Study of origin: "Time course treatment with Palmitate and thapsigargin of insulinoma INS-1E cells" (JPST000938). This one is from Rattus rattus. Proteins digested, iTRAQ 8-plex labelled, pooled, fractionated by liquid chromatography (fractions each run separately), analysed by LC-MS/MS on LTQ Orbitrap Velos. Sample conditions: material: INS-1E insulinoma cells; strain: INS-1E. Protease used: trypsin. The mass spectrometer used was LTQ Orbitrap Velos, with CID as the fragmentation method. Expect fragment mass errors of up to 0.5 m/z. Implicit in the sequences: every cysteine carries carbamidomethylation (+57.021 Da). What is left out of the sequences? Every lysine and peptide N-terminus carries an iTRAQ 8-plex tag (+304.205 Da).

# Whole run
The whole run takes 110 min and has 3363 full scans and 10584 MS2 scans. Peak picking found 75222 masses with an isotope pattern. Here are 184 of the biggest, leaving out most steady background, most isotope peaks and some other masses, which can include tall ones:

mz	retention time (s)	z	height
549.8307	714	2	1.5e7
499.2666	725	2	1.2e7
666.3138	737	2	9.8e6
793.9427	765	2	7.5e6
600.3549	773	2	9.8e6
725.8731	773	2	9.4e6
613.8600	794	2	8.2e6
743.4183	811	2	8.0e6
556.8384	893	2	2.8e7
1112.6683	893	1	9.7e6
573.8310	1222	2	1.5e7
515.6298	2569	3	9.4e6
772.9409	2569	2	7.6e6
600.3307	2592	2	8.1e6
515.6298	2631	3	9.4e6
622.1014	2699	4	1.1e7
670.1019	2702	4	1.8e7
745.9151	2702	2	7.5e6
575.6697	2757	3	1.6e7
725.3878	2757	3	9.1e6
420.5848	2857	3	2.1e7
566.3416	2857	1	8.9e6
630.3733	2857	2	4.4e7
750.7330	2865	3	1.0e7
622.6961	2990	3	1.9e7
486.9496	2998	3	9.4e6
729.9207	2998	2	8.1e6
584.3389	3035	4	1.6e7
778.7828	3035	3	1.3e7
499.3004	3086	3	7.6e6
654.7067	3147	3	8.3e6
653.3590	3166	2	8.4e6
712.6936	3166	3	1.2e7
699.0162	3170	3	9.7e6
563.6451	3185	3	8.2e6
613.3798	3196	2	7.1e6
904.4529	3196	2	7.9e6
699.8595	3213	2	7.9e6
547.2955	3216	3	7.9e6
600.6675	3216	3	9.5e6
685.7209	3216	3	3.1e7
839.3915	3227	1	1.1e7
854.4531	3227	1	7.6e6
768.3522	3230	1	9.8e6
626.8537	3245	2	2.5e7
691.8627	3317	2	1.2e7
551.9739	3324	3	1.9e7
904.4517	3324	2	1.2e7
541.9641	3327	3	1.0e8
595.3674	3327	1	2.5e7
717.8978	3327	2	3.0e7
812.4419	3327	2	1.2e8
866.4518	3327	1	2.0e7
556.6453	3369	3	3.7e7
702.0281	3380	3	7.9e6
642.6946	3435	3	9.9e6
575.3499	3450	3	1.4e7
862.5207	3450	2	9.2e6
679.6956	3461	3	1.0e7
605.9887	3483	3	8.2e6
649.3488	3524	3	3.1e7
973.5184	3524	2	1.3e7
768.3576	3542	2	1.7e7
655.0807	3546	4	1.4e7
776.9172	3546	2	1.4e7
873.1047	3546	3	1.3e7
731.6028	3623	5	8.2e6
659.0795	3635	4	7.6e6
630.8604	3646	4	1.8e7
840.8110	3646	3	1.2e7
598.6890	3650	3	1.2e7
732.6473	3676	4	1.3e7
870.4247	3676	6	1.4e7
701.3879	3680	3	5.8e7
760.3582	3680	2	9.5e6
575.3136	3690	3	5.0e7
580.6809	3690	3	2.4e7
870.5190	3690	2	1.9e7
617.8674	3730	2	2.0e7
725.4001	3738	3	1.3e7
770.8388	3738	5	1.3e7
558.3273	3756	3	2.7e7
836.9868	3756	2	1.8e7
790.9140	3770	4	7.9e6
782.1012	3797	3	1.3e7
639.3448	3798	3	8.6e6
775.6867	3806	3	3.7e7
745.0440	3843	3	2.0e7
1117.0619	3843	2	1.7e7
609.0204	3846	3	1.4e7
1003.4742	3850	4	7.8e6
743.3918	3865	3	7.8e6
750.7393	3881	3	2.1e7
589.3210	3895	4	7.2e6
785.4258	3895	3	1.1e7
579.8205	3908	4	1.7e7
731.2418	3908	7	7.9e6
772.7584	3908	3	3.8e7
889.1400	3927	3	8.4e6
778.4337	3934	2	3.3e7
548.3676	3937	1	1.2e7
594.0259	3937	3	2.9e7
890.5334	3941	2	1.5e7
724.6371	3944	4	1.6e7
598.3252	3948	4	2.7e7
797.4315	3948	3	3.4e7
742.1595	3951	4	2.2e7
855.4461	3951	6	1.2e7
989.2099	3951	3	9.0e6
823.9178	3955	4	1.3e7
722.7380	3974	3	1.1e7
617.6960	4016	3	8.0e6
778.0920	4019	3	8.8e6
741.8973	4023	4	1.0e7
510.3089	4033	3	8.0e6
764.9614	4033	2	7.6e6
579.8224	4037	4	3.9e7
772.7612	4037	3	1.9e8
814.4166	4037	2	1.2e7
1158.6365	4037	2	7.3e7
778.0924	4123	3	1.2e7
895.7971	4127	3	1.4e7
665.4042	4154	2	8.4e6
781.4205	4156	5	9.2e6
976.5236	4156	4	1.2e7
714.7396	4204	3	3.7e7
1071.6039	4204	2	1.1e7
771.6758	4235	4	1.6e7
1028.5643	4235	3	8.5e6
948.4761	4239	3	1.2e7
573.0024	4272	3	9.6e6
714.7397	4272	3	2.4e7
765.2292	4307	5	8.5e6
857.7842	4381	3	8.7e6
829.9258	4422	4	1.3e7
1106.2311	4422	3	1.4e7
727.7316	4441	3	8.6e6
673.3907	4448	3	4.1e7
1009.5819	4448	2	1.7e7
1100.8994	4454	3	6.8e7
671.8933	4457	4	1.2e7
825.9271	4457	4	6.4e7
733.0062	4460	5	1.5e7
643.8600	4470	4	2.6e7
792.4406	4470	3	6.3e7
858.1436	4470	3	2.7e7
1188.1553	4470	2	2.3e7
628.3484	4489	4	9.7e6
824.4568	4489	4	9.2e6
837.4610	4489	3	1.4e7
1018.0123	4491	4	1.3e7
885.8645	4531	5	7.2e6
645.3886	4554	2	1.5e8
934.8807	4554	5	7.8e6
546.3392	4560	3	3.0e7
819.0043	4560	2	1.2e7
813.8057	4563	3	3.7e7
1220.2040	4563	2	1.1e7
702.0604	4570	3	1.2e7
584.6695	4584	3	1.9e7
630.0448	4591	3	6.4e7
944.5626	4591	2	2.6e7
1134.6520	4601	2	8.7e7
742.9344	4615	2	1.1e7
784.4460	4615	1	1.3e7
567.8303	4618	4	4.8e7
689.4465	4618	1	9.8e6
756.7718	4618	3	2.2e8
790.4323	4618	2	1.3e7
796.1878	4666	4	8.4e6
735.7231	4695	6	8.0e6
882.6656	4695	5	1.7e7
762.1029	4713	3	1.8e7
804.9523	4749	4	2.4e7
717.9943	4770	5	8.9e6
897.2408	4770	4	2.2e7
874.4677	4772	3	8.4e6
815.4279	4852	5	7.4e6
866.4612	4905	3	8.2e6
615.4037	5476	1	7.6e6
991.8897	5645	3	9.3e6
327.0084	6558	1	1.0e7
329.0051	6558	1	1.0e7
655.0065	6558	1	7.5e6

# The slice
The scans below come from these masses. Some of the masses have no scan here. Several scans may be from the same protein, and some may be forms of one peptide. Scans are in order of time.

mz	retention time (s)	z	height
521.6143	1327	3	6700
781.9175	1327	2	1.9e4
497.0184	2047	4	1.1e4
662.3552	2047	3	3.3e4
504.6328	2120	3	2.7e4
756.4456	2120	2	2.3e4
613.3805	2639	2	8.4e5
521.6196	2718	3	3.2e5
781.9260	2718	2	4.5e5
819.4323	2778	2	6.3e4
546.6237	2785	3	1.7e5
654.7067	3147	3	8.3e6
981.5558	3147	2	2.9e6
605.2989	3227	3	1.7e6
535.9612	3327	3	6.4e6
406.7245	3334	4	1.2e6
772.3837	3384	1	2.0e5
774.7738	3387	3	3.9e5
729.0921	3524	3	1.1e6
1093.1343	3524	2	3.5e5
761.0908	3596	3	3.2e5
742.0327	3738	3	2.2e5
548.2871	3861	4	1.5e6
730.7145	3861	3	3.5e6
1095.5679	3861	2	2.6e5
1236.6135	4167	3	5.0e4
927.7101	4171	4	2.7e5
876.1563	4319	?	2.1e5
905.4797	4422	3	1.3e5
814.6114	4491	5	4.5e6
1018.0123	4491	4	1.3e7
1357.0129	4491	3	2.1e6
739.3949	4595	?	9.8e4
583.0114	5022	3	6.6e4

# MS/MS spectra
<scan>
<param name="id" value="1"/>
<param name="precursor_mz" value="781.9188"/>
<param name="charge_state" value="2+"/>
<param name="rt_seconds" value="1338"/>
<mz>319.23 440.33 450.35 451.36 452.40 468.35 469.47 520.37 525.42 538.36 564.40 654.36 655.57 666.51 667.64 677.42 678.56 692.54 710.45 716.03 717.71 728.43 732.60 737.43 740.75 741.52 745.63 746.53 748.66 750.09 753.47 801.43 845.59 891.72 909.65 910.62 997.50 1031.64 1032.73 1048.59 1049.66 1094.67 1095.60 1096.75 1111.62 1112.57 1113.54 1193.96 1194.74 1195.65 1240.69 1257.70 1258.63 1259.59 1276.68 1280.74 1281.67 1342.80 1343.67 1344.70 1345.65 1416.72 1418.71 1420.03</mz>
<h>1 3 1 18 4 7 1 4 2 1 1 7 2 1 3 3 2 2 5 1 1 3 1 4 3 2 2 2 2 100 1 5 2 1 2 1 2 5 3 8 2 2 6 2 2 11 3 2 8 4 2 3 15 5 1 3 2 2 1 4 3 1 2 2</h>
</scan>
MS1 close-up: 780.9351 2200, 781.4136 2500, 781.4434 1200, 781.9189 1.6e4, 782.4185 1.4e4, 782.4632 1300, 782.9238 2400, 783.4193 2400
Best hit: YGEM[Oxidation]PVDK
Certainty: confident, 99%
From: Scaffold protein ILK (Ilk, Q99J82, Rattus norvegicus)
Peak labels:
* 451.36 = y1 +K
* 909.65 = y5
* 1095.60 = y7 +GE
* 468.35 = b1 +Y
* 525.42 = b2 +G
* 654.36 = b3 +E
* 801.43 = b4 +M[Oxidation]
* 997.50 = b6 +PV
* 1112.57 = b7 +D
* 1094.67 = b7-H2O
* 440.33 = a1
* 452.40 = y1 M+1
* 469.47 = b1 M+1
* 910.62 = y5 M+1
* 1096.75 = y7 M+1
* 1113.54 = b7 M+1

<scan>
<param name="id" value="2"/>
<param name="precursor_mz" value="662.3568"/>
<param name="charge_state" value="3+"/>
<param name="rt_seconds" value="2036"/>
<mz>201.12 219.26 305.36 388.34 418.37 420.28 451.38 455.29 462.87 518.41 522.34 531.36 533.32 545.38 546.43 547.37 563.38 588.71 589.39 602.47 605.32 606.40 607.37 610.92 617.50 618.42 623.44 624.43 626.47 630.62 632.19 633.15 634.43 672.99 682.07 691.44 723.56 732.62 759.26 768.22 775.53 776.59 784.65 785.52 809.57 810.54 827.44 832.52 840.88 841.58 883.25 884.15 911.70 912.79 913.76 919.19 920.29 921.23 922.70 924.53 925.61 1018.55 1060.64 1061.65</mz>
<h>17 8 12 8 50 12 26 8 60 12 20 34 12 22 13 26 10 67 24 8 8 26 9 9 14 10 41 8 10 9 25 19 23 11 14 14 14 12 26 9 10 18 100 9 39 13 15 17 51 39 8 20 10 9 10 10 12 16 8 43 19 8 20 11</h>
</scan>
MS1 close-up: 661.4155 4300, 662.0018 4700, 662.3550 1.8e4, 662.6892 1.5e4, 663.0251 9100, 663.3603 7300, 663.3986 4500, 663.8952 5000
Best hit: LPCRDDDSVTAK
Certainty: confident, 99%
From: ARF GTPase-activating protein GIT2 (Git2, Q66H91, Rattus norvegicus)
Peak labels:
* 451.38 = y1 +K
* 623.44 = y3 +TA
* 809.57 = y5 +SV
* 924.53 = y6 +D
* 462.87 = y6++
* 784.65 = y11++
* 418.37 = b1 +L
* 531.36 = b6++
* 588.71 = b7++ +D
* 682.07 = b9++ +SV
* 732.62 = b10++ +T
* 768.22 = b11++ +A
* 605.32 = y3-H2O
* 606.40 = y3-NH3
* 672.99 = b9-H2O++
* 723.56 = b10-H2O++
* 522.34 = y2 or b6-H2O++
* 607.37 = y3-NH3 M+1
* 624.43 = y3 M+1
* 810.54 = y5 M+1
* 925.61 = y6 M+1

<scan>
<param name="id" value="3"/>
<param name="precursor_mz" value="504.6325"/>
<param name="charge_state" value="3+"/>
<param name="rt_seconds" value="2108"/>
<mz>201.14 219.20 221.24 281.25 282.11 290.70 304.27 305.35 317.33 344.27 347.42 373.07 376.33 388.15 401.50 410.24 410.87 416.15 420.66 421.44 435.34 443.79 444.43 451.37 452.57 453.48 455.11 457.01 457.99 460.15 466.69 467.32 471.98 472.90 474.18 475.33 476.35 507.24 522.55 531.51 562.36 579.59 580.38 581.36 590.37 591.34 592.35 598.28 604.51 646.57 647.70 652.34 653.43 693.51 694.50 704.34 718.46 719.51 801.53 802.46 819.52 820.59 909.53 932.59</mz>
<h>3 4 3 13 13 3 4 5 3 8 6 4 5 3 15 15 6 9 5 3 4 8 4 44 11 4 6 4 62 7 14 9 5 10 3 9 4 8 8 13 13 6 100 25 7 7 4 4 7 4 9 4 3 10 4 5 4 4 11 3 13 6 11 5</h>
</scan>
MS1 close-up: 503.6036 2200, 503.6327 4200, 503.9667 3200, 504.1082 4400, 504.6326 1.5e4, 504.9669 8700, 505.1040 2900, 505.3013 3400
Best hit: AVDQTIEK
Certainty: confident, 99%
From: Lysosome membrane protein 2 (Scarb2, P27615, Rattus norvegicus)
Peak labels:
* 451.37 = y1 +K
* 580.38 = y2 +E
* 693.51 = y3 +I
* 376.33 = b1 +A
* 475.33 = b2 +V
* 590.37 = b3 +D
* 718.46 = b4 +Q
* 819.52 = b5 +T
* 410.24 = b5++
* 932.59 = b6 +I
* 466.69 = b6++
* 531.51 = b7++ +E
* 801.53 = b5-H2O
* 401.50 = b5-H2O++
* 457.99 = b6-H2O++
* 562.36 = a3 or y2-H2O
* 452.57 = y1 M+1
* 581.36 = y2 M+1
* 694.50 = y3 M+1
* 820.59 = b5 M+1

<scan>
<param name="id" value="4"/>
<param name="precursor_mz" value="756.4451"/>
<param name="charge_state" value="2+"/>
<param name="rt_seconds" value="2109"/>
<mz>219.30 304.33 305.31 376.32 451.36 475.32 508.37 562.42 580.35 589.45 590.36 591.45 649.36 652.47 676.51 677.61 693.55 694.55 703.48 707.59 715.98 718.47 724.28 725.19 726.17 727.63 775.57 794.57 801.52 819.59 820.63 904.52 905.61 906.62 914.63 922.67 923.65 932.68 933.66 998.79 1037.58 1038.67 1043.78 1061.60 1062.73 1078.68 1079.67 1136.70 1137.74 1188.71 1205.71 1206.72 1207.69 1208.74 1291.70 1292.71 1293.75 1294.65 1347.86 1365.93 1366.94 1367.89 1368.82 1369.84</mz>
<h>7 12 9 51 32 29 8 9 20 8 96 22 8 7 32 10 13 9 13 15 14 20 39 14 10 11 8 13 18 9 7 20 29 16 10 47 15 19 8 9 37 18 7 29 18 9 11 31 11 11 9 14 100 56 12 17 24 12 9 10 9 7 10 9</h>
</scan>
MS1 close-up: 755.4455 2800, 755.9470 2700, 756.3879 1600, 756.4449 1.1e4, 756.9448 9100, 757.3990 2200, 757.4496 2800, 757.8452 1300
The same neutral mass as scan 3, in a different charge state and at about the same time. Shared peaks include that scan's b2, b3, b4, b5, b6, y1, y2 and y3.
Best hit: AVDQTIEK
Certainty: confident, 99%
From: Lysosome membrane protein 2 (Scarb2, P27615, Rattus norvegicus)
Peak labels:
* 451.36 = y1 +K
* 580.35 = y2 +E
* 693.55 = y3 +I
* 794.57 = y4 +T
* 922.67 = y5 +Q
* 1037.58 = y6 +D
* 1136.70 = y7 +V
* 376.32 = b1 +A
* 475.32 = b2 +V
* 590.36 = b3 +D
* 718.47 = b4 +Q
* 819.59 = b5 +T
* 932.68 = b6 +I
* 1061.60 = b7 +E
* 801.52 = b5-H2O
* 914.63 = b6-H2O
* 1043.78 = b7-H2O
* 562.42 = a3 or y2-H2O
* 591.45 = b3 M+1
* 923.65 = y5 M+1
* 933.66 = b6 M+1
* 1038.67 = y6 M+1
* 1062.73 = b7 M+1
* 1137.74 = y7 M+1

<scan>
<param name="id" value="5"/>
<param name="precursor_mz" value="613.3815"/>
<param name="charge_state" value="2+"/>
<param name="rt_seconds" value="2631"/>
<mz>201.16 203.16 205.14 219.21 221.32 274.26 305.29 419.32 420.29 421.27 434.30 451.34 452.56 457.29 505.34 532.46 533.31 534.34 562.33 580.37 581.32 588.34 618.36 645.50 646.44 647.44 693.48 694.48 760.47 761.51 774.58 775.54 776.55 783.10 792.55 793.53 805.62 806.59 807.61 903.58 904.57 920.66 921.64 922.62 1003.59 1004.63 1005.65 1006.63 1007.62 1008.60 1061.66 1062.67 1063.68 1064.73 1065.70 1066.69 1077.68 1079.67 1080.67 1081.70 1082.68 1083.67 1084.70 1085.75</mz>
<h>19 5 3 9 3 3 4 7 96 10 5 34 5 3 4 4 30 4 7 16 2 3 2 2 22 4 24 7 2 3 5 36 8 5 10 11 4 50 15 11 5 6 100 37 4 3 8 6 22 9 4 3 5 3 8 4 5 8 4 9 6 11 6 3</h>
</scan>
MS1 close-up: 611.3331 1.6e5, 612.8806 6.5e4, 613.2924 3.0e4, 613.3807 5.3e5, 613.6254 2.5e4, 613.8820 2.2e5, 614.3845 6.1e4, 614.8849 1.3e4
Best hit: IYIILMR
Certainty: possible, 45%
Competing matches: LLYLPFR, unlikely, 15%
Peak labels (top candidate):
* 419.32 = y3 +LMR
* 532.46 = y4 +I
* 645.50 = y5 +I
* 920.66 = b5

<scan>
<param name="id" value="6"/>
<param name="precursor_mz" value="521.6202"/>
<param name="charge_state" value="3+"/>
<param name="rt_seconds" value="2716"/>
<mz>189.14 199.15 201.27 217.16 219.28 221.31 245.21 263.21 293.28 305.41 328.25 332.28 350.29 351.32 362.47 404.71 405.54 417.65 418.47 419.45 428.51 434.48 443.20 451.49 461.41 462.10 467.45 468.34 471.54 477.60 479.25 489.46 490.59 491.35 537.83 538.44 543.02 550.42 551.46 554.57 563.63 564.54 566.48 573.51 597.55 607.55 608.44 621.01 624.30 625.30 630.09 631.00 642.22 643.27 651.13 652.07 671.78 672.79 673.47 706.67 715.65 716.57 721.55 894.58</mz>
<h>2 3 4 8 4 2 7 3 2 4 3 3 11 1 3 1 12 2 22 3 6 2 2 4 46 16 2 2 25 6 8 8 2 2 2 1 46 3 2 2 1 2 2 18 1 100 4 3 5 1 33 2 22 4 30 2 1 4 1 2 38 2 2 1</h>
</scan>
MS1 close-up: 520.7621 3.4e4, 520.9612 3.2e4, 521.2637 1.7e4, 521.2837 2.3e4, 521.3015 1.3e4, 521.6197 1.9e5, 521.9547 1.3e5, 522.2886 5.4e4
Best hit: LAKYESED
Certainty: confident, 99%
From: Leucine zipper transcription factor-like protein 1 (Lztfl1, Q562C6, Rattus norvegicus)
Peak labels:
* 263.21 = y2 +ED
* 350.29 = y3 +S
* 479.25 = y4 +E
* 537.83 = y6++ +KY
* 573.51 = y7++ +A
* 418.47 = b1 +L
* 489.46 = b2 +A
* 543.02 = b4++ +KY
* 607.55 = b5++ +E
* 651.13 = b6++ +S
* 715.65 = b7++ +E
* 332.28 = y3-H2O
* 471.54 = b2-H2O
* 461.41 = a2 or b3++
* 642.22 = y5 or b6-H2O++
* 351.32 = y3 M+1
* 419.45 = b1 M+1
* 490.59 = b2 M+1

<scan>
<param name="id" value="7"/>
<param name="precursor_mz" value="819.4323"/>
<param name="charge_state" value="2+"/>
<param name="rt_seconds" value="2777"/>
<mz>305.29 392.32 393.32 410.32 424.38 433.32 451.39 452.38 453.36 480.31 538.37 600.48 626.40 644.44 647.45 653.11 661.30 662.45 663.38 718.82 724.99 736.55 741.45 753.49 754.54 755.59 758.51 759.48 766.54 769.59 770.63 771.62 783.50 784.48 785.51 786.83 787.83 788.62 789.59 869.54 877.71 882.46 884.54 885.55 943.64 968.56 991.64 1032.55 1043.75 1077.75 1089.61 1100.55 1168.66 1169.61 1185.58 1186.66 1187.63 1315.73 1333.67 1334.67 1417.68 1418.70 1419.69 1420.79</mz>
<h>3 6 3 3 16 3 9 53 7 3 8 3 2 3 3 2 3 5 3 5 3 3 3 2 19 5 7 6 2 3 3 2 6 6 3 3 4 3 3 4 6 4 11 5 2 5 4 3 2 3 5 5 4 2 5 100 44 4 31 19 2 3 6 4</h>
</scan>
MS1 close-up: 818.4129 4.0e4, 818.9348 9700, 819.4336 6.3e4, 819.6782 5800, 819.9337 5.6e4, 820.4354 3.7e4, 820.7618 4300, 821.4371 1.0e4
Best hit: FPGYDSESK
Certainty: confident, 99%
From: Large ribosomal subunit protein uL18 (Rpl5, P09895, Rattus norvegicus)
Peak labels:
* 451.39 = y1 +K
* 538.37 = y2 +S
* 754.54 = y4 +SE
* 869.54 = y5 +D
* 1032.55 = y6 +Y
* 1089.61 = y7 +G
* 1186.66 = y8 +P
* 452.38 = b1 +F
* 769.59 = b4 +PGY
* 884.54 = b5 +D
* 1100.55 = b7 +SE
* 433.32 = y1-H2O
* 736.55 = y4-H2O
* 1168.66 = y8-H2O
* 424.38 = a1
* 741.45 = a4
* 453.36 = b1 M+1
* 755.59 = y4 M+1
* 885.55 = b5 M+1

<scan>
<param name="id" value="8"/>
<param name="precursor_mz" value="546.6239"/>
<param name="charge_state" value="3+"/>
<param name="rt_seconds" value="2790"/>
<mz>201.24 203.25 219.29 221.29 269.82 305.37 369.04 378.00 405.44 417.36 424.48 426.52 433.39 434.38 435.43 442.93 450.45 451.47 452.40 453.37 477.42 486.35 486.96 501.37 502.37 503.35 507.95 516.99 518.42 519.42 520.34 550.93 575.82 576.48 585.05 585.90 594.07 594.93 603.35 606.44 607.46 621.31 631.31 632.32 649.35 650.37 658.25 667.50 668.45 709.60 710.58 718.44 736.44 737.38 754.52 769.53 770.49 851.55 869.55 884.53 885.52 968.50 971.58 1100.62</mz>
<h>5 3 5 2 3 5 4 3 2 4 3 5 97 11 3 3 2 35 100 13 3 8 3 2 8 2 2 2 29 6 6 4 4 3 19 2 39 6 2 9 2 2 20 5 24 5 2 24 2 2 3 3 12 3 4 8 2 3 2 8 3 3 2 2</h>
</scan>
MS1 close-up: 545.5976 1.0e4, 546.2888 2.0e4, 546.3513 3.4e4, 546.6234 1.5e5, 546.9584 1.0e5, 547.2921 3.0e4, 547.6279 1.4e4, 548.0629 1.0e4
The same neutral mass as scan 7, in a different charge state and at about the same time. The peaks in common include scan 7's b1, b4, b5, b7, y1, y4 and y5.
Best hit: FPGYDSESK
Certainty: confident, 99%
From: Large ribosomal subunit protein uL18 (Rpl5, P09895, Rattus norvegicus)
Peak labels:
* 451.47 = y1 +K
* 269.82 = y2++ +S
* 667.50 = y3 +E
* 754.52 = y4 +S
* 378.00 = y4++
* 869.55 = y5 +D
* 516.99 = y6++ +Y
* 594.07 = y8++ +PG
* 452.40 = b1 +F
* 606.44 = b3 +PG
* 769.53 = b4 +Y
* 884.53 = b5 +D
* 442.93 = b5++
* 971.58 = b6 +S
* 486.35 = b6++
* 1100.62 = b7 +E
* 550.93 = b7++
* 433.39 = y1-H2O
* 736.44 = y4-H2O
* 851.55 = y5-H2O
* 585.05 = y8-H2O++
* 424.48 = a1
* 453.37 = b1 M+1
* 607.46 = b3 M+1
* 668.45 = y3 M+1
* 737.38 = y4-H2O M+1
* 770.49 = b4 M+1
* 885.52 = b5 M+1

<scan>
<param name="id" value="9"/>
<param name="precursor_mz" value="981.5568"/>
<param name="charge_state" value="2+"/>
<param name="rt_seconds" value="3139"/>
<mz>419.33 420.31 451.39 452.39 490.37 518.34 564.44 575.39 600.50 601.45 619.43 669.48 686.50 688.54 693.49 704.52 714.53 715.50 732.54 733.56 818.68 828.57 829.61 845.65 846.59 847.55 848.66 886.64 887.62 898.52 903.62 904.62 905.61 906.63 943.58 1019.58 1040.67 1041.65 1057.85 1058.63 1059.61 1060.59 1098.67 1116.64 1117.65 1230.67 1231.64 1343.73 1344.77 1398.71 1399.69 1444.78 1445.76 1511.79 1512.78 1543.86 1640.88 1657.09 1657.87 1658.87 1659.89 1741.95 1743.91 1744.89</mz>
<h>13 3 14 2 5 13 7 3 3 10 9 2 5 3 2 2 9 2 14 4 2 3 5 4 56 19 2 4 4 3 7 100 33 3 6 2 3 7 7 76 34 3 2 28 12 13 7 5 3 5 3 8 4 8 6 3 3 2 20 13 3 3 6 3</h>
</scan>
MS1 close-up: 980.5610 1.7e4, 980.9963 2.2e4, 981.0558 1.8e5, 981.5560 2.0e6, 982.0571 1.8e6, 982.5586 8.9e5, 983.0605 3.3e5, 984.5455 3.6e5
Best hit: NVTLNPDPNEIK
Certainty: confident, 99%
From: Isopentenyl-diphosphate Delta-isomerase 1 (Idi1, O35760, Rattus norvegicus)
Peak labels:
* 451.39 = y1 +K
* 564.44 = y2 +I
* 693.49 = y3 +E
* 904.62 = y5 +PN
* 1019.58 = y6 +D
* 1116.64 = y7 +P
* 1230.67 = y8 +N
* 1343.73 = y9 +L
* 1444.78 = y10 +T
* 1543.86 = y11 +V
* 419.33 = b1 +N
* 518.34 = b2 +V
* 619.43 = b3 +T
* 732.54 = b4 +L
* 846.59 = b5 +N
* 943.58 = b6 +P
* 1058.63 = b7 +D
* 1398.71 = b10 +PNE
* 1511.79 = b11 +I
* 886.64 = y5-H2O
* 887.62 = y5-NH3
* 1098.67 = y7-H2O
* 601.45 = b3-H2O
* 714.53 = b4-H2O
* 828.57 = b5-H2O
* 829.61 = b5-NH3
* 1040.67 = b7-H2O
* 1041.65 = b7-NH3
* 490.37 = a2
* 704.52 = a4
* 818.68 = a5
* 420.31 = b1 M+1
* 452.39 = y1 M+1
* 733.56 = b4 M+1
* 847.55 = b5 M+1
* 905.61 = y5 M+1
* 1059.61 = b7 M+1
* 1117.65 = y7 M+1
* 1231.64 = y8 M+1
* 1344.77 = y9 M+1
* 1399.69 = b10 M+1
* 1445.76 = y10 M+1
* 1512.78 = b11 M+1

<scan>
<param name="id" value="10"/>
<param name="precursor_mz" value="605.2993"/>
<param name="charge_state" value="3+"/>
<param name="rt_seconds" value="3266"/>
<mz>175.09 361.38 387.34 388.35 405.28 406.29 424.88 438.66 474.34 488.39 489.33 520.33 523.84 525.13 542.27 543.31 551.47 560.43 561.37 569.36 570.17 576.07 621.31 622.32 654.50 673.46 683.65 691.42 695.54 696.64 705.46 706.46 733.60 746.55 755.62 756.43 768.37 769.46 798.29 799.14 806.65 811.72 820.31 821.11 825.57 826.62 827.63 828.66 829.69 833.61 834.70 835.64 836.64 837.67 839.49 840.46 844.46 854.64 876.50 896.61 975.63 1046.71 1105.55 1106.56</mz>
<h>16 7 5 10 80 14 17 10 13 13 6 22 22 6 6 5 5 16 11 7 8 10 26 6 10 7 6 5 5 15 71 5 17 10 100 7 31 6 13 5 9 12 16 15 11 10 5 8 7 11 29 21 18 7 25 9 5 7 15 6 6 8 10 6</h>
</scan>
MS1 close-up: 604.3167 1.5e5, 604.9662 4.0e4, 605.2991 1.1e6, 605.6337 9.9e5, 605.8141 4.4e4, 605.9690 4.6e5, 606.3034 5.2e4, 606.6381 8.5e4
Best hit: no reliable match

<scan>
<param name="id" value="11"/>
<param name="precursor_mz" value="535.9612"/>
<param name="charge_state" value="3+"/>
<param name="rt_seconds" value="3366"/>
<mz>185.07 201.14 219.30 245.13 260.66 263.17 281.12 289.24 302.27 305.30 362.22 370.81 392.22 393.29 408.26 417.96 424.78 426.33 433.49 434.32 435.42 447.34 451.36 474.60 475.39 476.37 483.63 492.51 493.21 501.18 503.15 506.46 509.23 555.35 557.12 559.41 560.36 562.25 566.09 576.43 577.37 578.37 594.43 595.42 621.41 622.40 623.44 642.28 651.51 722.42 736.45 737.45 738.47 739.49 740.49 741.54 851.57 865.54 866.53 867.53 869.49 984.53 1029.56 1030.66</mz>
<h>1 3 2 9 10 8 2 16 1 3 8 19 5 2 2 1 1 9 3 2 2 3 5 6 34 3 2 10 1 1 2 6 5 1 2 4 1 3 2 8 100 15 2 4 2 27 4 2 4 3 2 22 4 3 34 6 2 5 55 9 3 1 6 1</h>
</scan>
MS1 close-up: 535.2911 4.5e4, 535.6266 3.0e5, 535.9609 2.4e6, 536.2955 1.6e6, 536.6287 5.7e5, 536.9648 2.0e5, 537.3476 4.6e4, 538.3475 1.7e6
Best hit: GLFDEYGS[Dehydrated]K
Certainty: probable, 90%
From: Endoplasmin (Hsp90b1, Q66HD0, Rattus norvegicus)
Peak labels:
* 451.36 = y1 +K
* 260.66 = y2++ +S[Dehydrated]
* 577.37 = y3 +G
* 289.24 = y3++
* 740.49 = y4 +Y
* 370.81 = y4++
* 869.49 = y5 +E
* 984.53 = y6 +D
* 492.51 = y6++
* 362.22 = b1 +G
* 475.39 = b2 +L
* 622.40 = b3 +F
* 737.45 = b4 +D
* 866.53 = b5 +E
* 1029.56 = b6 +Y
* 559.41 = y3-H2O
* 722.42 = y4-H2O
* 426.33 = y5-H2O++
* 506.46 = b6-H2O++
* 447.34 = a2
* 594.43 = a3
* 476.37 = b2 M+1
* 560.36 = y3-H2O M+1
* 623.44 = b3 M+1
* 738.47 = b4 M+1
* 741.54 = y4 M+1
* 867.53 = b5 M+1
* 1030.66 = b6 M+1

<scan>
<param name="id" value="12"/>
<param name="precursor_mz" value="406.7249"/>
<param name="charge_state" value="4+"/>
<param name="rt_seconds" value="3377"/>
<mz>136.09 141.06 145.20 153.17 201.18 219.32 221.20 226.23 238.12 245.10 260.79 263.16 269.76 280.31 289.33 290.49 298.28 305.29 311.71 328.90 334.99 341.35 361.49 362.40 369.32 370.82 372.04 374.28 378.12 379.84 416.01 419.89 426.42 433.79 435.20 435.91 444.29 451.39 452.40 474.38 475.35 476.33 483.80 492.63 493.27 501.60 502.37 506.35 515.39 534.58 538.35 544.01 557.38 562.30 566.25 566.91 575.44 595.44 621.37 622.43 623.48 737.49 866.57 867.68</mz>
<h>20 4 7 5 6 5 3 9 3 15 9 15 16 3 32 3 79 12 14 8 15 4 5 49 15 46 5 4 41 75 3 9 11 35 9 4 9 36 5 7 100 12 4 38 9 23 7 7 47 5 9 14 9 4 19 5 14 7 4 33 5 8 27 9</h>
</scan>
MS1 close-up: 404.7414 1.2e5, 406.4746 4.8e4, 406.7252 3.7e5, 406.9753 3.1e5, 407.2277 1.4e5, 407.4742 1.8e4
Relative to scan 11, the neutral mass is about 18.01 Da heavier. Recurring here: scan 11's b1, b2, b3, b4, b5 and y1. Moved by the same mass, divided by the ion's charge: that scan's y2++ to 269.76, y3 to 595.44, y3++ to 298.28, y4++ to 379.84.
Best hit: GLFDEYGSK
Certainty: confident, 99%
From: Endoplasmin (Hsp90b1, Q66HD0, Rattus norvegicus)
Peak labels:
* 451.39 = y1 +K
* 226.23 = y1++
* 538.35 = y2 +S
* 269.76 = y2++
* 595.44 = y3 +G
* 298.28 = y3++
* 379.84 = y4++ +Y
* 444.29 = y5++ +E
* 575.44 = y7++ +FD
* 362.40 = b1 +G
* 475.35 = b2 +L
* 622.43 = b3 +F
* 311.71 = b3++
* 737.49 = b4 +D
* 369.32 = b4++
* 866.57 = b5 +E
* 433.79 = b5++
* 515.39 = b6++ +Y
* 544.01 = b7++ +G
* 506.35 = b6-H2O++
* 136.09 = imm Y
* 452.40 = y1 M+1
* 476.33 = b2 M+1
* 623.48 = b3 M+1
* 867.68 = b5 M+1

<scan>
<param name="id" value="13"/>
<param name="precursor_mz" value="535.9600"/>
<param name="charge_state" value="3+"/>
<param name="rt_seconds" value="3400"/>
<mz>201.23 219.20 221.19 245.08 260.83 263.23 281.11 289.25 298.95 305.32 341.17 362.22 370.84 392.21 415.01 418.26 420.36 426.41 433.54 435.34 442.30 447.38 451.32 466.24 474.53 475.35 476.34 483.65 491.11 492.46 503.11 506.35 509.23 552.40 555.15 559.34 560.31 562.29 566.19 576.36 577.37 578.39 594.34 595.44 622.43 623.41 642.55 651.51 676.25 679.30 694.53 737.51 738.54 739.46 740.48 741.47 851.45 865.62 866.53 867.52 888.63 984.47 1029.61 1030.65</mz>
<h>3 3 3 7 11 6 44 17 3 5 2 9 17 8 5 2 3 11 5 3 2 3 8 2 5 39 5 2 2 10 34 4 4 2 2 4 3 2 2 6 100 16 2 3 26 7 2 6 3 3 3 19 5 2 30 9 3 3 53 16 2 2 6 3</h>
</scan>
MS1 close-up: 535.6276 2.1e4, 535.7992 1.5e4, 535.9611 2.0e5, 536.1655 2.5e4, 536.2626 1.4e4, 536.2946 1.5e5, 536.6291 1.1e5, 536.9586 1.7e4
Same precursor as scan 11. Shared peaks include scan 11's b6, y1, y2++, y3, y3++, y4, y4++ and y6.
Best hit: GLFDEYGS[Dehydrated]K
Certainty: probable, 90%
From: Endoplasmin (Hsp90b1, Q66HD0, Rattus norvegicus)
Peak labels:
* 451.32 = y1 +K
* 260.83 = y2++ +S[Dehydrated]
* 577.37 = y3 +G
* 289.25 = y3++
* 740.48 = y4 +Y
* 370.84 = y4++
* 435.34 = y5++ +E
* 984.47 = y6 +D
* 362.22 = b1 +G
* 475.35 = b2 +L
* 622.43 = b3 +F
* 737.51 = b4 +D
* 866.53 = b5 +E
* 1029.61 = b6 +Y
* 851.45 = y5-H2O
* 426.41 = y5-H2O++
* 447.38 = a2
* 594.34 = a3
* 476.34 = b2 M+1
* 623.41 = b3 M+1
* 738.54 = b4 M+1
* 741.47 = y4 M+1
* 867.52 = b5 M+1
* 1030.65 = b6 M+1

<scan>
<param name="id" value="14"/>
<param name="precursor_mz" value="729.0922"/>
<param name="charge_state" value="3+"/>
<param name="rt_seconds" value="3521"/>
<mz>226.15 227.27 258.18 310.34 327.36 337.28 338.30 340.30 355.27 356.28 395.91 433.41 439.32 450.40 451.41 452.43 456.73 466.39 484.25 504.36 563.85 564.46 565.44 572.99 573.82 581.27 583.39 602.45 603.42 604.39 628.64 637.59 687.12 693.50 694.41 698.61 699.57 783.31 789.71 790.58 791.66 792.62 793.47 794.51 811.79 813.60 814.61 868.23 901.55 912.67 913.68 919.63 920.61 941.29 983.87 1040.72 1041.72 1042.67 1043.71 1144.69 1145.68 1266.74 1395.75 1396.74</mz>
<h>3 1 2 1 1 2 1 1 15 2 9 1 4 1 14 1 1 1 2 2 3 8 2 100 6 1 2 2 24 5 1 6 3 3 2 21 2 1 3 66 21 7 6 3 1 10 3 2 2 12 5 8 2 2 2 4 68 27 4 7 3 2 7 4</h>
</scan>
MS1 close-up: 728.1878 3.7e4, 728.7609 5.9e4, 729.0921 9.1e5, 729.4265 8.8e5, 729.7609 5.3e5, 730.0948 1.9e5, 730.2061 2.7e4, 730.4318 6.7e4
Best hit: QAVPIVEPQEPEIK
Certainty: confident, 99%
From: Transcription factor 20 (Tcf20, A0A8I5YBI4, Rattus norvegicus)
Peak labels:
* 451.41 = y1 +K
* 226.15 = y1++
* 564.46 = y2 +I
* 693.50 = y3 +E
* 790.58 = y4 +P
* 395.91 = y4++
* 919.63 = y5 +E
* 1144.69 = y7 +PQ
* 572.99 = y7++
* 637.59 = y8++ +E
* 687.12 = y9++ +V
* 504.36 = b2 +QA
* 603.42 = b3 +V
* 813.60 = b5 +PI
* 912.67 = b6 +V
* 1041.72 = b7 +E
* 1395.75 = b10 +PQE
* 698.61 = b10++
* 452.43 = y1 M+1
* 565.44 = y2 M+1
* 604.39 = b3 M+1
* 791.66 = y4 M+1
* 814.61 = b5 M+1
* 913.68 = b6 M+1
* 920.61 = y5 M+1
* 1042.67 = b7 M+1
* 1145.68 = y7 M+1
* 1396.74 = b10 M+1

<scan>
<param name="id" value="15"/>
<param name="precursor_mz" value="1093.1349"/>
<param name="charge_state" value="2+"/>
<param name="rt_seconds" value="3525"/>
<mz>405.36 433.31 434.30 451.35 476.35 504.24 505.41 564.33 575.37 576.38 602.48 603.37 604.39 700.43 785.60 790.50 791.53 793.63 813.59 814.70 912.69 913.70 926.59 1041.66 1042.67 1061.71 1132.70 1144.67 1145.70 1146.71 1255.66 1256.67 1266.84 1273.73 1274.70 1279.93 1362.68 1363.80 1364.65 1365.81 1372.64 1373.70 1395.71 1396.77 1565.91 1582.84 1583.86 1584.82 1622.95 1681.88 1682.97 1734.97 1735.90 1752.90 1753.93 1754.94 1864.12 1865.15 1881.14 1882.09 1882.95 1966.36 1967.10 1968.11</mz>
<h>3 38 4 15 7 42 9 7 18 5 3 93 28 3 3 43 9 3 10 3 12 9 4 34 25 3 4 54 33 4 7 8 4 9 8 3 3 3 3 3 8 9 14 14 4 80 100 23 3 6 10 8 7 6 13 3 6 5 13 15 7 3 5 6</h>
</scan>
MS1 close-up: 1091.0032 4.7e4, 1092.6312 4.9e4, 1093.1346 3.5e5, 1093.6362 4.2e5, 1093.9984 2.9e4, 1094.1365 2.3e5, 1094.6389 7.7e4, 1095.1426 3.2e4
Same neutral mass as scan 14, at another charge and at about the same time. Recurring here: that scan's b5, b6, b7, b10, y1, y2, y4 and y7.
Best hit: QAVPIVEPQEPEIK
Certainty: confident, 99%
From: Transcription factor 20 (Tcf20, A0A8I5YBI4, Rattus norvegicus)
Peak labels:
* 451.35 = y1 +K
* 564.33 = y2 +I
* 790.50 = y4 +PE
* 1144.67 = y7 +PQE
* 1273.73 = y8 +E
* 1372.64 = y9 +V
* 1582.84 = y11 +PI
* 1681.88 = y12 +V
* 1752.90 = y13 +A
* 433.31 = b1 +Q
* 504.24 = b2 +A
* 603.37 = b3 +V
* 700.43 = b4 +P
* 813.59 = b5 +I
* 912.69 = b6 +V
* 1041.66 = b7 +E
* 1266.84 = b9 +PQ
* 1395.71 = b10 +E
* 1255.66 = y8-H2O
* 1256.67 = y8-NH3
* 1565.91 = y11-NH3
* 405.36 = a1
* 476.35 = a2
* 575.37 = a3
* 785.60 = a5
* 505.41 = b2 M+1
* 604.39 = b3 M+1
* 791.53 = y4 M+1
* 814.70 = b5 M+1
* 913.70 = b6 M+1
* 1042.67 = b7 M+1
* 1145.70 = y7 M+1
* 1274.70 = y8 M+1
* 1396.77 = b10 M+1

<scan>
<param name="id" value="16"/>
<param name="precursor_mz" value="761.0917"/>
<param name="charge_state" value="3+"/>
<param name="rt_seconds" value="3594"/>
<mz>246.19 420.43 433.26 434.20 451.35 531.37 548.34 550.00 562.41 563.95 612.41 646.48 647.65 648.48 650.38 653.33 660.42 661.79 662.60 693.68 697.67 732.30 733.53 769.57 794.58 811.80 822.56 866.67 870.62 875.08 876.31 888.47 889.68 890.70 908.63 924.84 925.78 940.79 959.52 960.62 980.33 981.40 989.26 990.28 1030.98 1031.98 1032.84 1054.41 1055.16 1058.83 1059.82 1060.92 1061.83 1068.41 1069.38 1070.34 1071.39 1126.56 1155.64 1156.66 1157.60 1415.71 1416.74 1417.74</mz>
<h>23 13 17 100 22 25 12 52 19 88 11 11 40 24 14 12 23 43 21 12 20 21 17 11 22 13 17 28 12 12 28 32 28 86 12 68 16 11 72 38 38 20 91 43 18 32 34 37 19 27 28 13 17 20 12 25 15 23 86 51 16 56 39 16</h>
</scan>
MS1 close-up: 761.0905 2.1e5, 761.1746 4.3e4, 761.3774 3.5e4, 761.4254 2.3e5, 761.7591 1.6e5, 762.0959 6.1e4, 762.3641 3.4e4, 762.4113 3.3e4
Best hit: EKPYPVAEVEQLDR
Certainty: confident, 99%
From: Lon protease homolog 2, peroxisomal (Lonp2, Q3MIB4, Rattus norvegicus)
Peak labels:
* 531.37 = y4
* 888.47 = y7 +EVE
* 959.52 = y8 +A
* 1155.64 = y10 +PV
* 1415.71 = y12 +PY
* 924.84 = y13++ +K
* 434.20 = b1 +E
* 866.67 = b2 +K
* 1126.56 = b4 +PY
* 563.95 = b4++
* 612.41 = b5++ +P
* 661.79 = b6++ +V
* 697.67 = b7++ +A
* 811.80 = b9++ +EV
* 876.31 = b10++ +E
* 1054.41 = b13++ +QLD
* 960.62 = y8 M+1
* 1156.66 = y10 M+1
* 1416.74 = y12 M+1

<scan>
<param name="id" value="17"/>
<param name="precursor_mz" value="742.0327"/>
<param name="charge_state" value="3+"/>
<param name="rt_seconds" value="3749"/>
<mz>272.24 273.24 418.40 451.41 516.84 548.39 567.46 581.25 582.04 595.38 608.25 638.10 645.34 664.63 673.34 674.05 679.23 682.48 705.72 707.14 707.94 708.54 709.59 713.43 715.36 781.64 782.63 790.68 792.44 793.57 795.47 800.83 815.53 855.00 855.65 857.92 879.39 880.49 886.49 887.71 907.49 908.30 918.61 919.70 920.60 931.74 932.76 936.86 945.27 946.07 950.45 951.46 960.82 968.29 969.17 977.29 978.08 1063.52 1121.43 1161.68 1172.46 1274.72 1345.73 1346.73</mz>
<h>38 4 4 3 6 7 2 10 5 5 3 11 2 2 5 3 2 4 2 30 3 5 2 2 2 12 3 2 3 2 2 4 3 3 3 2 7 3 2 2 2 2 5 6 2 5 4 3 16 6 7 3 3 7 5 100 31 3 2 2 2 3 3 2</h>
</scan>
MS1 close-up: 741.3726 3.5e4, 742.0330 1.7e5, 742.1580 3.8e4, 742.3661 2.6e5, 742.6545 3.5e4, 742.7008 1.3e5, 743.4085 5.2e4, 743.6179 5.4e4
Best hit: LTYVHNELASM[Oxidation]EEDPR
Certainty: confident, 99%
From: dipeptidyl-peptidase IV (Dpp8, A6J5D8, Rattus norvegicus)
Peak labels:
* 272.24 = y2 +PR
* 645.34 = y5 +EED
* 792.44 = y6 +M[Oxidation]
* 879.39 = y7 +S
* 950.45 = y8 +A
* 1063.52 = y9 +L
* 418.40 = b1 +L
* 682.48 = b3 +TY
* 918.61 = b5 +VH
* 516.84 = b6++ +N
* 1161.68 = b7 +E
* 581.25 = b7++
* 1274.72 = b8 +L
* 638.10 = b8++
* 1345.73 = b9 +A
* 673.34 = b9++
* 790.68 = b11++ +SM[Oxidation]
* 855.00 = b12++ +E
* 919.70 = b13++ +E
* 977.29 = b14++ +D
* 781.64 = b4 or b11-H2O++
* 793.57 = y6 M+1
* 880.49 = y7 M+1
* 951.46 = y8 M+1
* 1346.73 = b9 M+1

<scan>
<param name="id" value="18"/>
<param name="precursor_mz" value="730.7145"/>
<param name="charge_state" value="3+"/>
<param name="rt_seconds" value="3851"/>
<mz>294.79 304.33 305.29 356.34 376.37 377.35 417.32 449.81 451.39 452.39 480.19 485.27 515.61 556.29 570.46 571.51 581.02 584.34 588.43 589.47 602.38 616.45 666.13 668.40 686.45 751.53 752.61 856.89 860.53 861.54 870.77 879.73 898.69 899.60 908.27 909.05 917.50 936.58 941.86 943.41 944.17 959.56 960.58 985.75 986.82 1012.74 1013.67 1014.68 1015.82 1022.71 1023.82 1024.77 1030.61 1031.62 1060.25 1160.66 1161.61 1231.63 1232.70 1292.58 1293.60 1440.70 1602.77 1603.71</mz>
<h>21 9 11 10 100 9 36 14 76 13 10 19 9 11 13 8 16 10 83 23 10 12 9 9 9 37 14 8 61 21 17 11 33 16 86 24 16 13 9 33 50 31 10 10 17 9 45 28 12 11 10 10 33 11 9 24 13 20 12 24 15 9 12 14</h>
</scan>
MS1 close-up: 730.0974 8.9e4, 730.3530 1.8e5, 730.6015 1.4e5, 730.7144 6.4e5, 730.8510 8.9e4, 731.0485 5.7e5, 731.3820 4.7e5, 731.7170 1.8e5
Best hit: APEEEVAFDFYHK
Certainty: confident, 99%
From: E3 ubiquitin-protein ligase (Ubr1, D5MTG9, Rattus norvegicus)
Peak labels:
* 451.39 = y1 +K
* 588.43 = y2 +H
* 294.79 = y2++
* 751.53 = y3 +Y
* 898.69 = y4 +F
* 449.81 = y4++
* 1013.67 = y5 +D
* 1160.66 = y6 +F
* 581.02 = y6++
* 1231.63 = y7 +A
* 616.45 = y7++
* 666.13 = y8++ +V
* 908.27 = y12++
* 376.37 = b1 +A
* 602.38 = b3 +PE
* 860.53 = b5 +EE
* 959.56 = b6 +V
* 480.19 = b6++
* 1030.61 = b7 +A
* 1292.58 = b9 +FD
* 1602.77 = b11 +FY
* 870.77 = b12++ +H
* 570.46 = y2-H2O
* 584.34 = b3-H2O
* 377.35 = b1 M+1
* 452.39 = y1 M+1
* 752.61 = y3 M+1
* 861.54 = b5 M+1
* 899.60 = y4 M+1
* 960.58 = b6 M+1
* 1014.68 = y5 M+1
* 1031.62 = b7 M+1
* 1161.61 = y6 M+1
* 1232.70 = y7 M+1
* 1293.60 = b9 M+1
* 1603.71 = b11 M+1

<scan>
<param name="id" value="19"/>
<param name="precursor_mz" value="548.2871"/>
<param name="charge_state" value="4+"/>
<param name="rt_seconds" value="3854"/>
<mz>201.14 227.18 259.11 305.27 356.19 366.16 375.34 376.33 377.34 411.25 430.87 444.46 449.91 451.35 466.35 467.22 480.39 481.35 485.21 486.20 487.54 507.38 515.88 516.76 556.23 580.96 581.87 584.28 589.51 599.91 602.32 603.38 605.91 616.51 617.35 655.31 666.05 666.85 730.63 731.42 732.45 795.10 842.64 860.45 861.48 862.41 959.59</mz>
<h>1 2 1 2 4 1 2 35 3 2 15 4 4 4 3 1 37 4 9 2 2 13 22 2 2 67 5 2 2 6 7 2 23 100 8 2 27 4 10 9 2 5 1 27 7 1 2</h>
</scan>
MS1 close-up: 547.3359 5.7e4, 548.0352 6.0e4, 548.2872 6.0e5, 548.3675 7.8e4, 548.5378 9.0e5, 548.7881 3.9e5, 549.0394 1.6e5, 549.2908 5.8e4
The same neutral mass as scan 18, at another charge and at about the same time. The peaks in common include that scan's b3, b5, b6++, y1, y4++, y6++, y7++ and y8++.
Best hit: APEEEVAFDFYHK
Certainty: confident, 99%
From: E3 ubiquitin-protein ligase (Ubr1, D5MTG9, Rattus norvegicus)
Peak labels:
* 451.35 = y1 +K
* 449.91 = y4++ +FYH
* 580.96 = y6++ +FD
* 616.51 = y7++ +A
* 411.25 = y7+++
* 666.05 = y8++ +V
* 730.63 = y9++ +E
* 795.10 = y10++ +E
* 605.91 = y12+++ +PE
* 376.33 = b1 +A
* 602.32 = b3 +PE
* 860.45 = b5 +EE
* 430.87 = b5++
* 480.39 = b6++ +V
* 515.88 = b7++ +A
* 584.28 = b3-H2O
* 377.34 = b1 M+1
* 603.38 = b3 M+1

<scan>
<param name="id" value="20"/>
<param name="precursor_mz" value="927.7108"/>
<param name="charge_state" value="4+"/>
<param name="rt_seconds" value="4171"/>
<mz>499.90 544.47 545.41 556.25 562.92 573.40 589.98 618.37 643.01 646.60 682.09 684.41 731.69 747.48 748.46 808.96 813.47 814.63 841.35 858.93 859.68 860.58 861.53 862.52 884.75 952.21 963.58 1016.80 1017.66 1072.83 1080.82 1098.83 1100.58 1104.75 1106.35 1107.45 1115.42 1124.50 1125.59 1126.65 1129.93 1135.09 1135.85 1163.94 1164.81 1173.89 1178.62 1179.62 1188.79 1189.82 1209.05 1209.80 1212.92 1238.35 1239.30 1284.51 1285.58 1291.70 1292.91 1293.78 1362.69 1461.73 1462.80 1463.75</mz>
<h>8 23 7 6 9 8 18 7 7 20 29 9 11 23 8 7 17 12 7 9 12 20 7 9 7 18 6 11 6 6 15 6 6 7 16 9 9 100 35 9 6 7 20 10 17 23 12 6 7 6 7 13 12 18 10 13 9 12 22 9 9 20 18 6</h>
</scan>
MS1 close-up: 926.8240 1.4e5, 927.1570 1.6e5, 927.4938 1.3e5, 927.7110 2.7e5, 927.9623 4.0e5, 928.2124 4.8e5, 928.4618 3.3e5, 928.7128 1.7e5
Best hit: GGGAAEISCALAVSQEADKCPTLEQYAM[Oxidation]R
Certainty: confident, 99%
From: T-complex protein 1 subunit epsilon (Cct5, Q68FQ0, Rattus norvegicus)
Peak labels:
* 556.25 = y4
* 684.41 = y5 +Q
* 813.47 = y6 +E
* 1124.50 = y9 +PTL
* 562.92 = y9++
* 1284.51 = y10 +C
* 643.01 = y10++
* 858.93 = y11++ +K
* 952.21 = y13++ +AD
* 1016.80 = y14++ +E
* 1080.82 = y15++ +Q
* 1173.89 = y17++ +VS
* 1209.05 = y18++ +A
* 618.37 = b5
* 747.48 = b6 +E
* 860.58 = b7 +I
* 1178.62 = b10 +SCA
* 1291.70 = b11 +L
* 1362.69 = b12 +A
* 1461.73 = b13 +V
* 1212.92 = b19++
* 1292.91 = b20++ +C
* 748.46 = b6 M+1
* 861.53 = b7 M+1
* 1125.59 = y9 M+1
* 1179.62 = b10 M+1
* 1285.58 = y10 M+1
* 1462.80 = b13 M+1

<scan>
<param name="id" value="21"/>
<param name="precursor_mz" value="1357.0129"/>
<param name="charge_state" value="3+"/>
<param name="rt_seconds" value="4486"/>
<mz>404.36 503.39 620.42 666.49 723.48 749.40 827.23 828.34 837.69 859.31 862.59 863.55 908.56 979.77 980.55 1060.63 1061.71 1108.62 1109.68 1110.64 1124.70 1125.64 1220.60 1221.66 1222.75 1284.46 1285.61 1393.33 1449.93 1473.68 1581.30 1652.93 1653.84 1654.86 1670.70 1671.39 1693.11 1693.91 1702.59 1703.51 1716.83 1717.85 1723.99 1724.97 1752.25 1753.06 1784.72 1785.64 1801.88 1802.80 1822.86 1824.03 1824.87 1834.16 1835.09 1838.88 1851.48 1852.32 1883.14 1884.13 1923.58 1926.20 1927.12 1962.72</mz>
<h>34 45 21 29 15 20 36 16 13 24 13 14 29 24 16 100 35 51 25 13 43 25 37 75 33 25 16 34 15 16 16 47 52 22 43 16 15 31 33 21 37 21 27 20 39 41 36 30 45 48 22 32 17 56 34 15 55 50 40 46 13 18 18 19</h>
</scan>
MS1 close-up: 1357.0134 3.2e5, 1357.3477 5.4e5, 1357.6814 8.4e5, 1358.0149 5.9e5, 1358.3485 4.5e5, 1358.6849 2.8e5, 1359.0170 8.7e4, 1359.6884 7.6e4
Relative to scan 20, the neutral mass is about 361.20 Da heavier. Shared peaks include scan 20's y10 and y11++. Shifted by that mass: that scan's b6 to 1108.62 (b9 here), b7 to 1221.66 (b10 here), b11 to 1652.93 (b14 here), b12 to 1723.99 (b15 here), b13 to 1822.86 (b16 here).
Best hit: VVYGGGAAEISCALAVSQEADKCPTLEQYAM[Oxidation]R
Certainty: confident, 99%
From: T-complex protein 1 subunit epsilon (Cct5, Q68FQ0, Rattus norvegicus)
Peak labels:
* 1284.46 = y10
* 1716.83 = y11 +K
* 859.31 = y11++
* 1581.30 = y25++
* 1702.59 = y29++
* 404.36 = b1 +V
* 503.39 = b2 +V
* 666.49 = b3 +Y
* 723.48 = b4 +G
* 908.56 = b7 +GGA
* 1108.62 = b9 +AE
* 1221.66 = b10 +I
* 1652.93 = b14
* 1723.99 = b15 +A
* 862.59 = b15++
* 1822.86 = b16 +V
* 1393.33 = b22++
* 1473.68 = b23++ +C
* 1838.88 = b29++
* 1109.68 = b9 M+1
* 1222.75 = b10 M+1
* 1285.61 = y10 M+1
* 1653.84 = b14 M+1
* 1717.85 = y11 M+1
* 1724.97 = b15 M+1

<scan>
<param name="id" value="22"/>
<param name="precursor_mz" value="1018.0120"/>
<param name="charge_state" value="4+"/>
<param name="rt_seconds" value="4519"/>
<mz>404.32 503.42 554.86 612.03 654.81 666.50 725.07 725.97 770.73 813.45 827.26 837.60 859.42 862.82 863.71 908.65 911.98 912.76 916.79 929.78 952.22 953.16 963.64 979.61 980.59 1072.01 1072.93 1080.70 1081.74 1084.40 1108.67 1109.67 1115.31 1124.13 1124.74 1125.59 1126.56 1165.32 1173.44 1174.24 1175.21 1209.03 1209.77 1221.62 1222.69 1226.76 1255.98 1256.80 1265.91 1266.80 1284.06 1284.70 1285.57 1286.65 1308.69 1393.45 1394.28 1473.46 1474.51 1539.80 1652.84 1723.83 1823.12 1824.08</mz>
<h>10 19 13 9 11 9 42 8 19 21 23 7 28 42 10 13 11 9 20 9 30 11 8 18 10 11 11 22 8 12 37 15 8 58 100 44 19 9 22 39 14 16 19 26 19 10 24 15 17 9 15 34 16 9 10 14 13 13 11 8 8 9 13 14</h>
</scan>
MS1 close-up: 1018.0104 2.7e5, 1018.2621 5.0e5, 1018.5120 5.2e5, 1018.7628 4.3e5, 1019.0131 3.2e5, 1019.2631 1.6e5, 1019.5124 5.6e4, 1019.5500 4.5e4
The same neutral mass as scan 21, at another charge. The peaks in common include scan 21's b10, b14, b15, b15++, b16, b22++, b23++ and y10.
Best hit: VVYGGGAAEISCALAVSQEADKCPTLEQYAM[Oxidation]R
Certainty: confident, 99%
From: T-complex protein 1 subunit epsilon (Cct5, Q68FQ0, Rattus norvegicus)
Peak labels:
* 813.45 = y6
* 1284.70 = y10
* 916.79 = y12++ +DK
* 952.22 = y13++ +A
* 1124.13 = y16++ +SQE
* 1173.44 = y17++ +V
* 1209.03 = y18++ +A
* 1265.91 = y19++ +L
* 404.32 = b1 +V
* 503.42 = b2 +V
* 666.50 = b3 +Y
* 837.60 = b6 +GGG
* 908.65 = b7 +A
* 979.61 = b8 +A
* 1108.67 = b9 +E
* 1221.62 = b10 +I
* 1308.69 = b11 +S
* 1539.80 = b13 +CA
* 1652.84 = b14 +L
* 1723.83 = b15 +A
* 862.82 = b15++
* 1823.12 = b16 +V
* 911.98 = b16++
* 1084.40 = b19++ +SQE
* 1393.45 = b22++ +ADK
* 1473.46 = b23++ +C
* 1115.31 = y16-H2O++
* 1080.70 = a9 or y15++
* 980.59 = b8 M+1
* 1109.67 = b9 M+1
* 1222.69 = b10 M+1
* 1285.57 = y10 M+1
* 1824.08 = b16 M+1

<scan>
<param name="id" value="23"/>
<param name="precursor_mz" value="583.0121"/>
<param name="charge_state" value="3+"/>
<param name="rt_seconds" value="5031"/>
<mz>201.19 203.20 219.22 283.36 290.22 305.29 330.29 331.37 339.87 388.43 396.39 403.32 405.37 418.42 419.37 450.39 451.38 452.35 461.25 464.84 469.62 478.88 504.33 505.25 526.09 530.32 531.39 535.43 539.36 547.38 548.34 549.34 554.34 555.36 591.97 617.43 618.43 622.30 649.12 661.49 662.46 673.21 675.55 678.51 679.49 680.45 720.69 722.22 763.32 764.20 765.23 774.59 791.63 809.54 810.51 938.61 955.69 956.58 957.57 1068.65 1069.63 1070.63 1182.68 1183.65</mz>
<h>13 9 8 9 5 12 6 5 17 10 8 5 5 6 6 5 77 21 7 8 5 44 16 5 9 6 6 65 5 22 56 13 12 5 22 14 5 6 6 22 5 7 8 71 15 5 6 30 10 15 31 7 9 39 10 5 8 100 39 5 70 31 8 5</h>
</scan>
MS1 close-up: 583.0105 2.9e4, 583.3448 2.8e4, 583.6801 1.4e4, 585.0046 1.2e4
Best hit: FLDEFLLNK
Certainty: confident, 99%
From: Unconventional myosin-IXb (Myo9b, Q63358, Rattus norvegicus)
Peak labels:
* 451.38 = y1 +K
* 678.51 = y3 +LN
* 339.87 = y3++
* 791.63 = y4 +L
* 938.61 = y5 +F
* 680.45 = b3 +FLD
* 809.54 = b4 +E
* 405.37 = b4++
* 956.58 = b5 +F
* 478.88 = b5++
* 1069.63 = b6 +L
* 535.43 = b6++
* 661.49 = y3-NH3
* 774.59 = y4-NH3
* 283.36 = y2++ or b2++
* 396.39 = y4++ or b4-H2O++
* 547.38 = b2-H2O or y2-H2O
* 591.97 = y7++ or b7++
* 679.49 = y3 M+1
* 810.51 = b4 M+1
* 957.57 = b5 M+1
* 1070.63 = b6 M+1

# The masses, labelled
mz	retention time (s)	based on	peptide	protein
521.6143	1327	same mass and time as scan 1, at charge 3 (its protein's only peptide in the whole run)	YGEM[Oxidation]PVDK	Ilk (rests on one peptide)
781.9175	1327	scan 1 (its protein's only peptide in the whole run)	YGEM[Oxidation]PVDK	Ilk (rests on one peptide)
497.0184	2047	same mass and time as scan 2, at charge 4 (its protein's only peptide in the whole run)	LPCRDDDSVTAK	Git2 (rests on one peptide)
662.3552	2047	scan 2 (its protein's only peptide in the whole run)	LPCRDDDSVTAK	Git2 (rests on one peptide)
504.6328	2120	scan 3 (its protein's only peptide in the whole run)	AVDQTIEK	Scarb2 (rests on one peptide)
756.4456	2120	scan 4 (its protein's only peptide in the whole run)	AVDQTIEK	Scarb2 (rests on one peptide)
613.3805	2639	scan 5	IYIILMR (only a guess)	-
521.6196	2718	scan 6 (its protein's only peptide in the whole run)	LAKYESED	Lztfl1 (rests on one peptide)
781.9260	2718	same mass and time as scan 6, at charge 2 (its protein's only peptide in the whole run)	LAKYESED	Lztfl1 (rests on one peptide)
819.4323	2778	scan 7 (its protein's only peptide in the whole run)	FPGYDSESK	Rpl5 (rests on one peptide)
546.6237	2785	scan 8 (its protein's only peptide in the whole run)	FPGYDSESK	Rpl5 (rests on one peptide)
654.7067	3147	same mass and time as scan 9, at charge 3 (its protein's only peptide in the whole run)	NVTLNPDPNEIK	Idi1 (rests on one peptide)
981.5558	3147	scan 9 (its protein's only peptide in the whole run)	NVTLNPDPNEIK	Idi1 (rests on one peptide)
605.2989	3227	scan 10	unknown	-
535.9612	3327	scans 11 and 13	GLFDEYGS[Dehydrated]K	Hsp90b1
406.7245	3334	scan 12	GLFDEYGSK	Hsp90b1
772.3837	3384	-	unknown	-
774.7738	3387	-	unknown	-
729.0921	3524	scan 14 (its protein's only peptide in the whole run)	QAVPIVEPQEPEIK	Tcf20 (rests on one peptide)
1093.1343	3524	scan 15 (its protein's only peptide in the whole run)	QAVPIVEPQEPEIK	Tcf20 (rests on one peptide)
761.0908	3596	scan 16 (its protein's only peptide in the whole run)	EKPYPVAEVEQLDR	Lonp2 (rests on one peptide)
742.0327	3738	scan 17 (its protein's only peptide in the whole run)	LTYVHNELASM[Oxidation]EEDPR	Dpp8 (rests on one peptide)
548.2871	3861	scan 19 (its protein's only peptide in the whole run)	APEEEVAFDFYHK	Ubr1 (rests on one peptide)
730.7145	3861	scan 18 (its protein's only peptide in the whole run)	APEEEVAFDFYHK	Ubr1 (rests on one peptide)
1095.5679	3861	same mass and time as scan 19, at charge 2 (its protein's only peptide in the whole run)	APEEEVAFDFYHK	Ubr1 (rests on one peptide)
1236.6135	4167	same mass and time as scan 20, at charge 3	GGGAAEISCALAVSQEADKCPTLEQYAM[Oxidation]R	Cct5
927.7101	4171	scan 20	GGGAAEISCALAVSQEADKCPTLEQYAM[Oxidation]R	Cct5
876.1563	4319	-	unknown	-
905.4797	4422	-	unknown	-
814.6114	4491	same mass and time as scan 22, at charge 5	VVYGGGAAEISCALAVSQEADKCPTLEQYAM[Oxidation]R	Cct5
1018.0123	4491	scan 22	VVYGGGAAEISCALAVSQEADKCPTLEQYAM[Oxidation]R	Cct5
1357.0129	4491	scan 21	VVYGGGAAEISCALAVSQEADKCPTLEQYAM[Oxidation]R	Cct5
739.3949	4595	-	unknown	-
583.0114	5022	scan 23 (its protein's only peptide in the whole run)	FLDEFLLNK	Myo9b (rests on one peptide)

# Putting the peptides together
- Scans 20, 21 and 22: 2 peptides of T-complex protein 1 subunit epsilon (Cct5, Q68FQ0, Rattus norvegicus). These scans cover residues 418-449 of its 541 residues.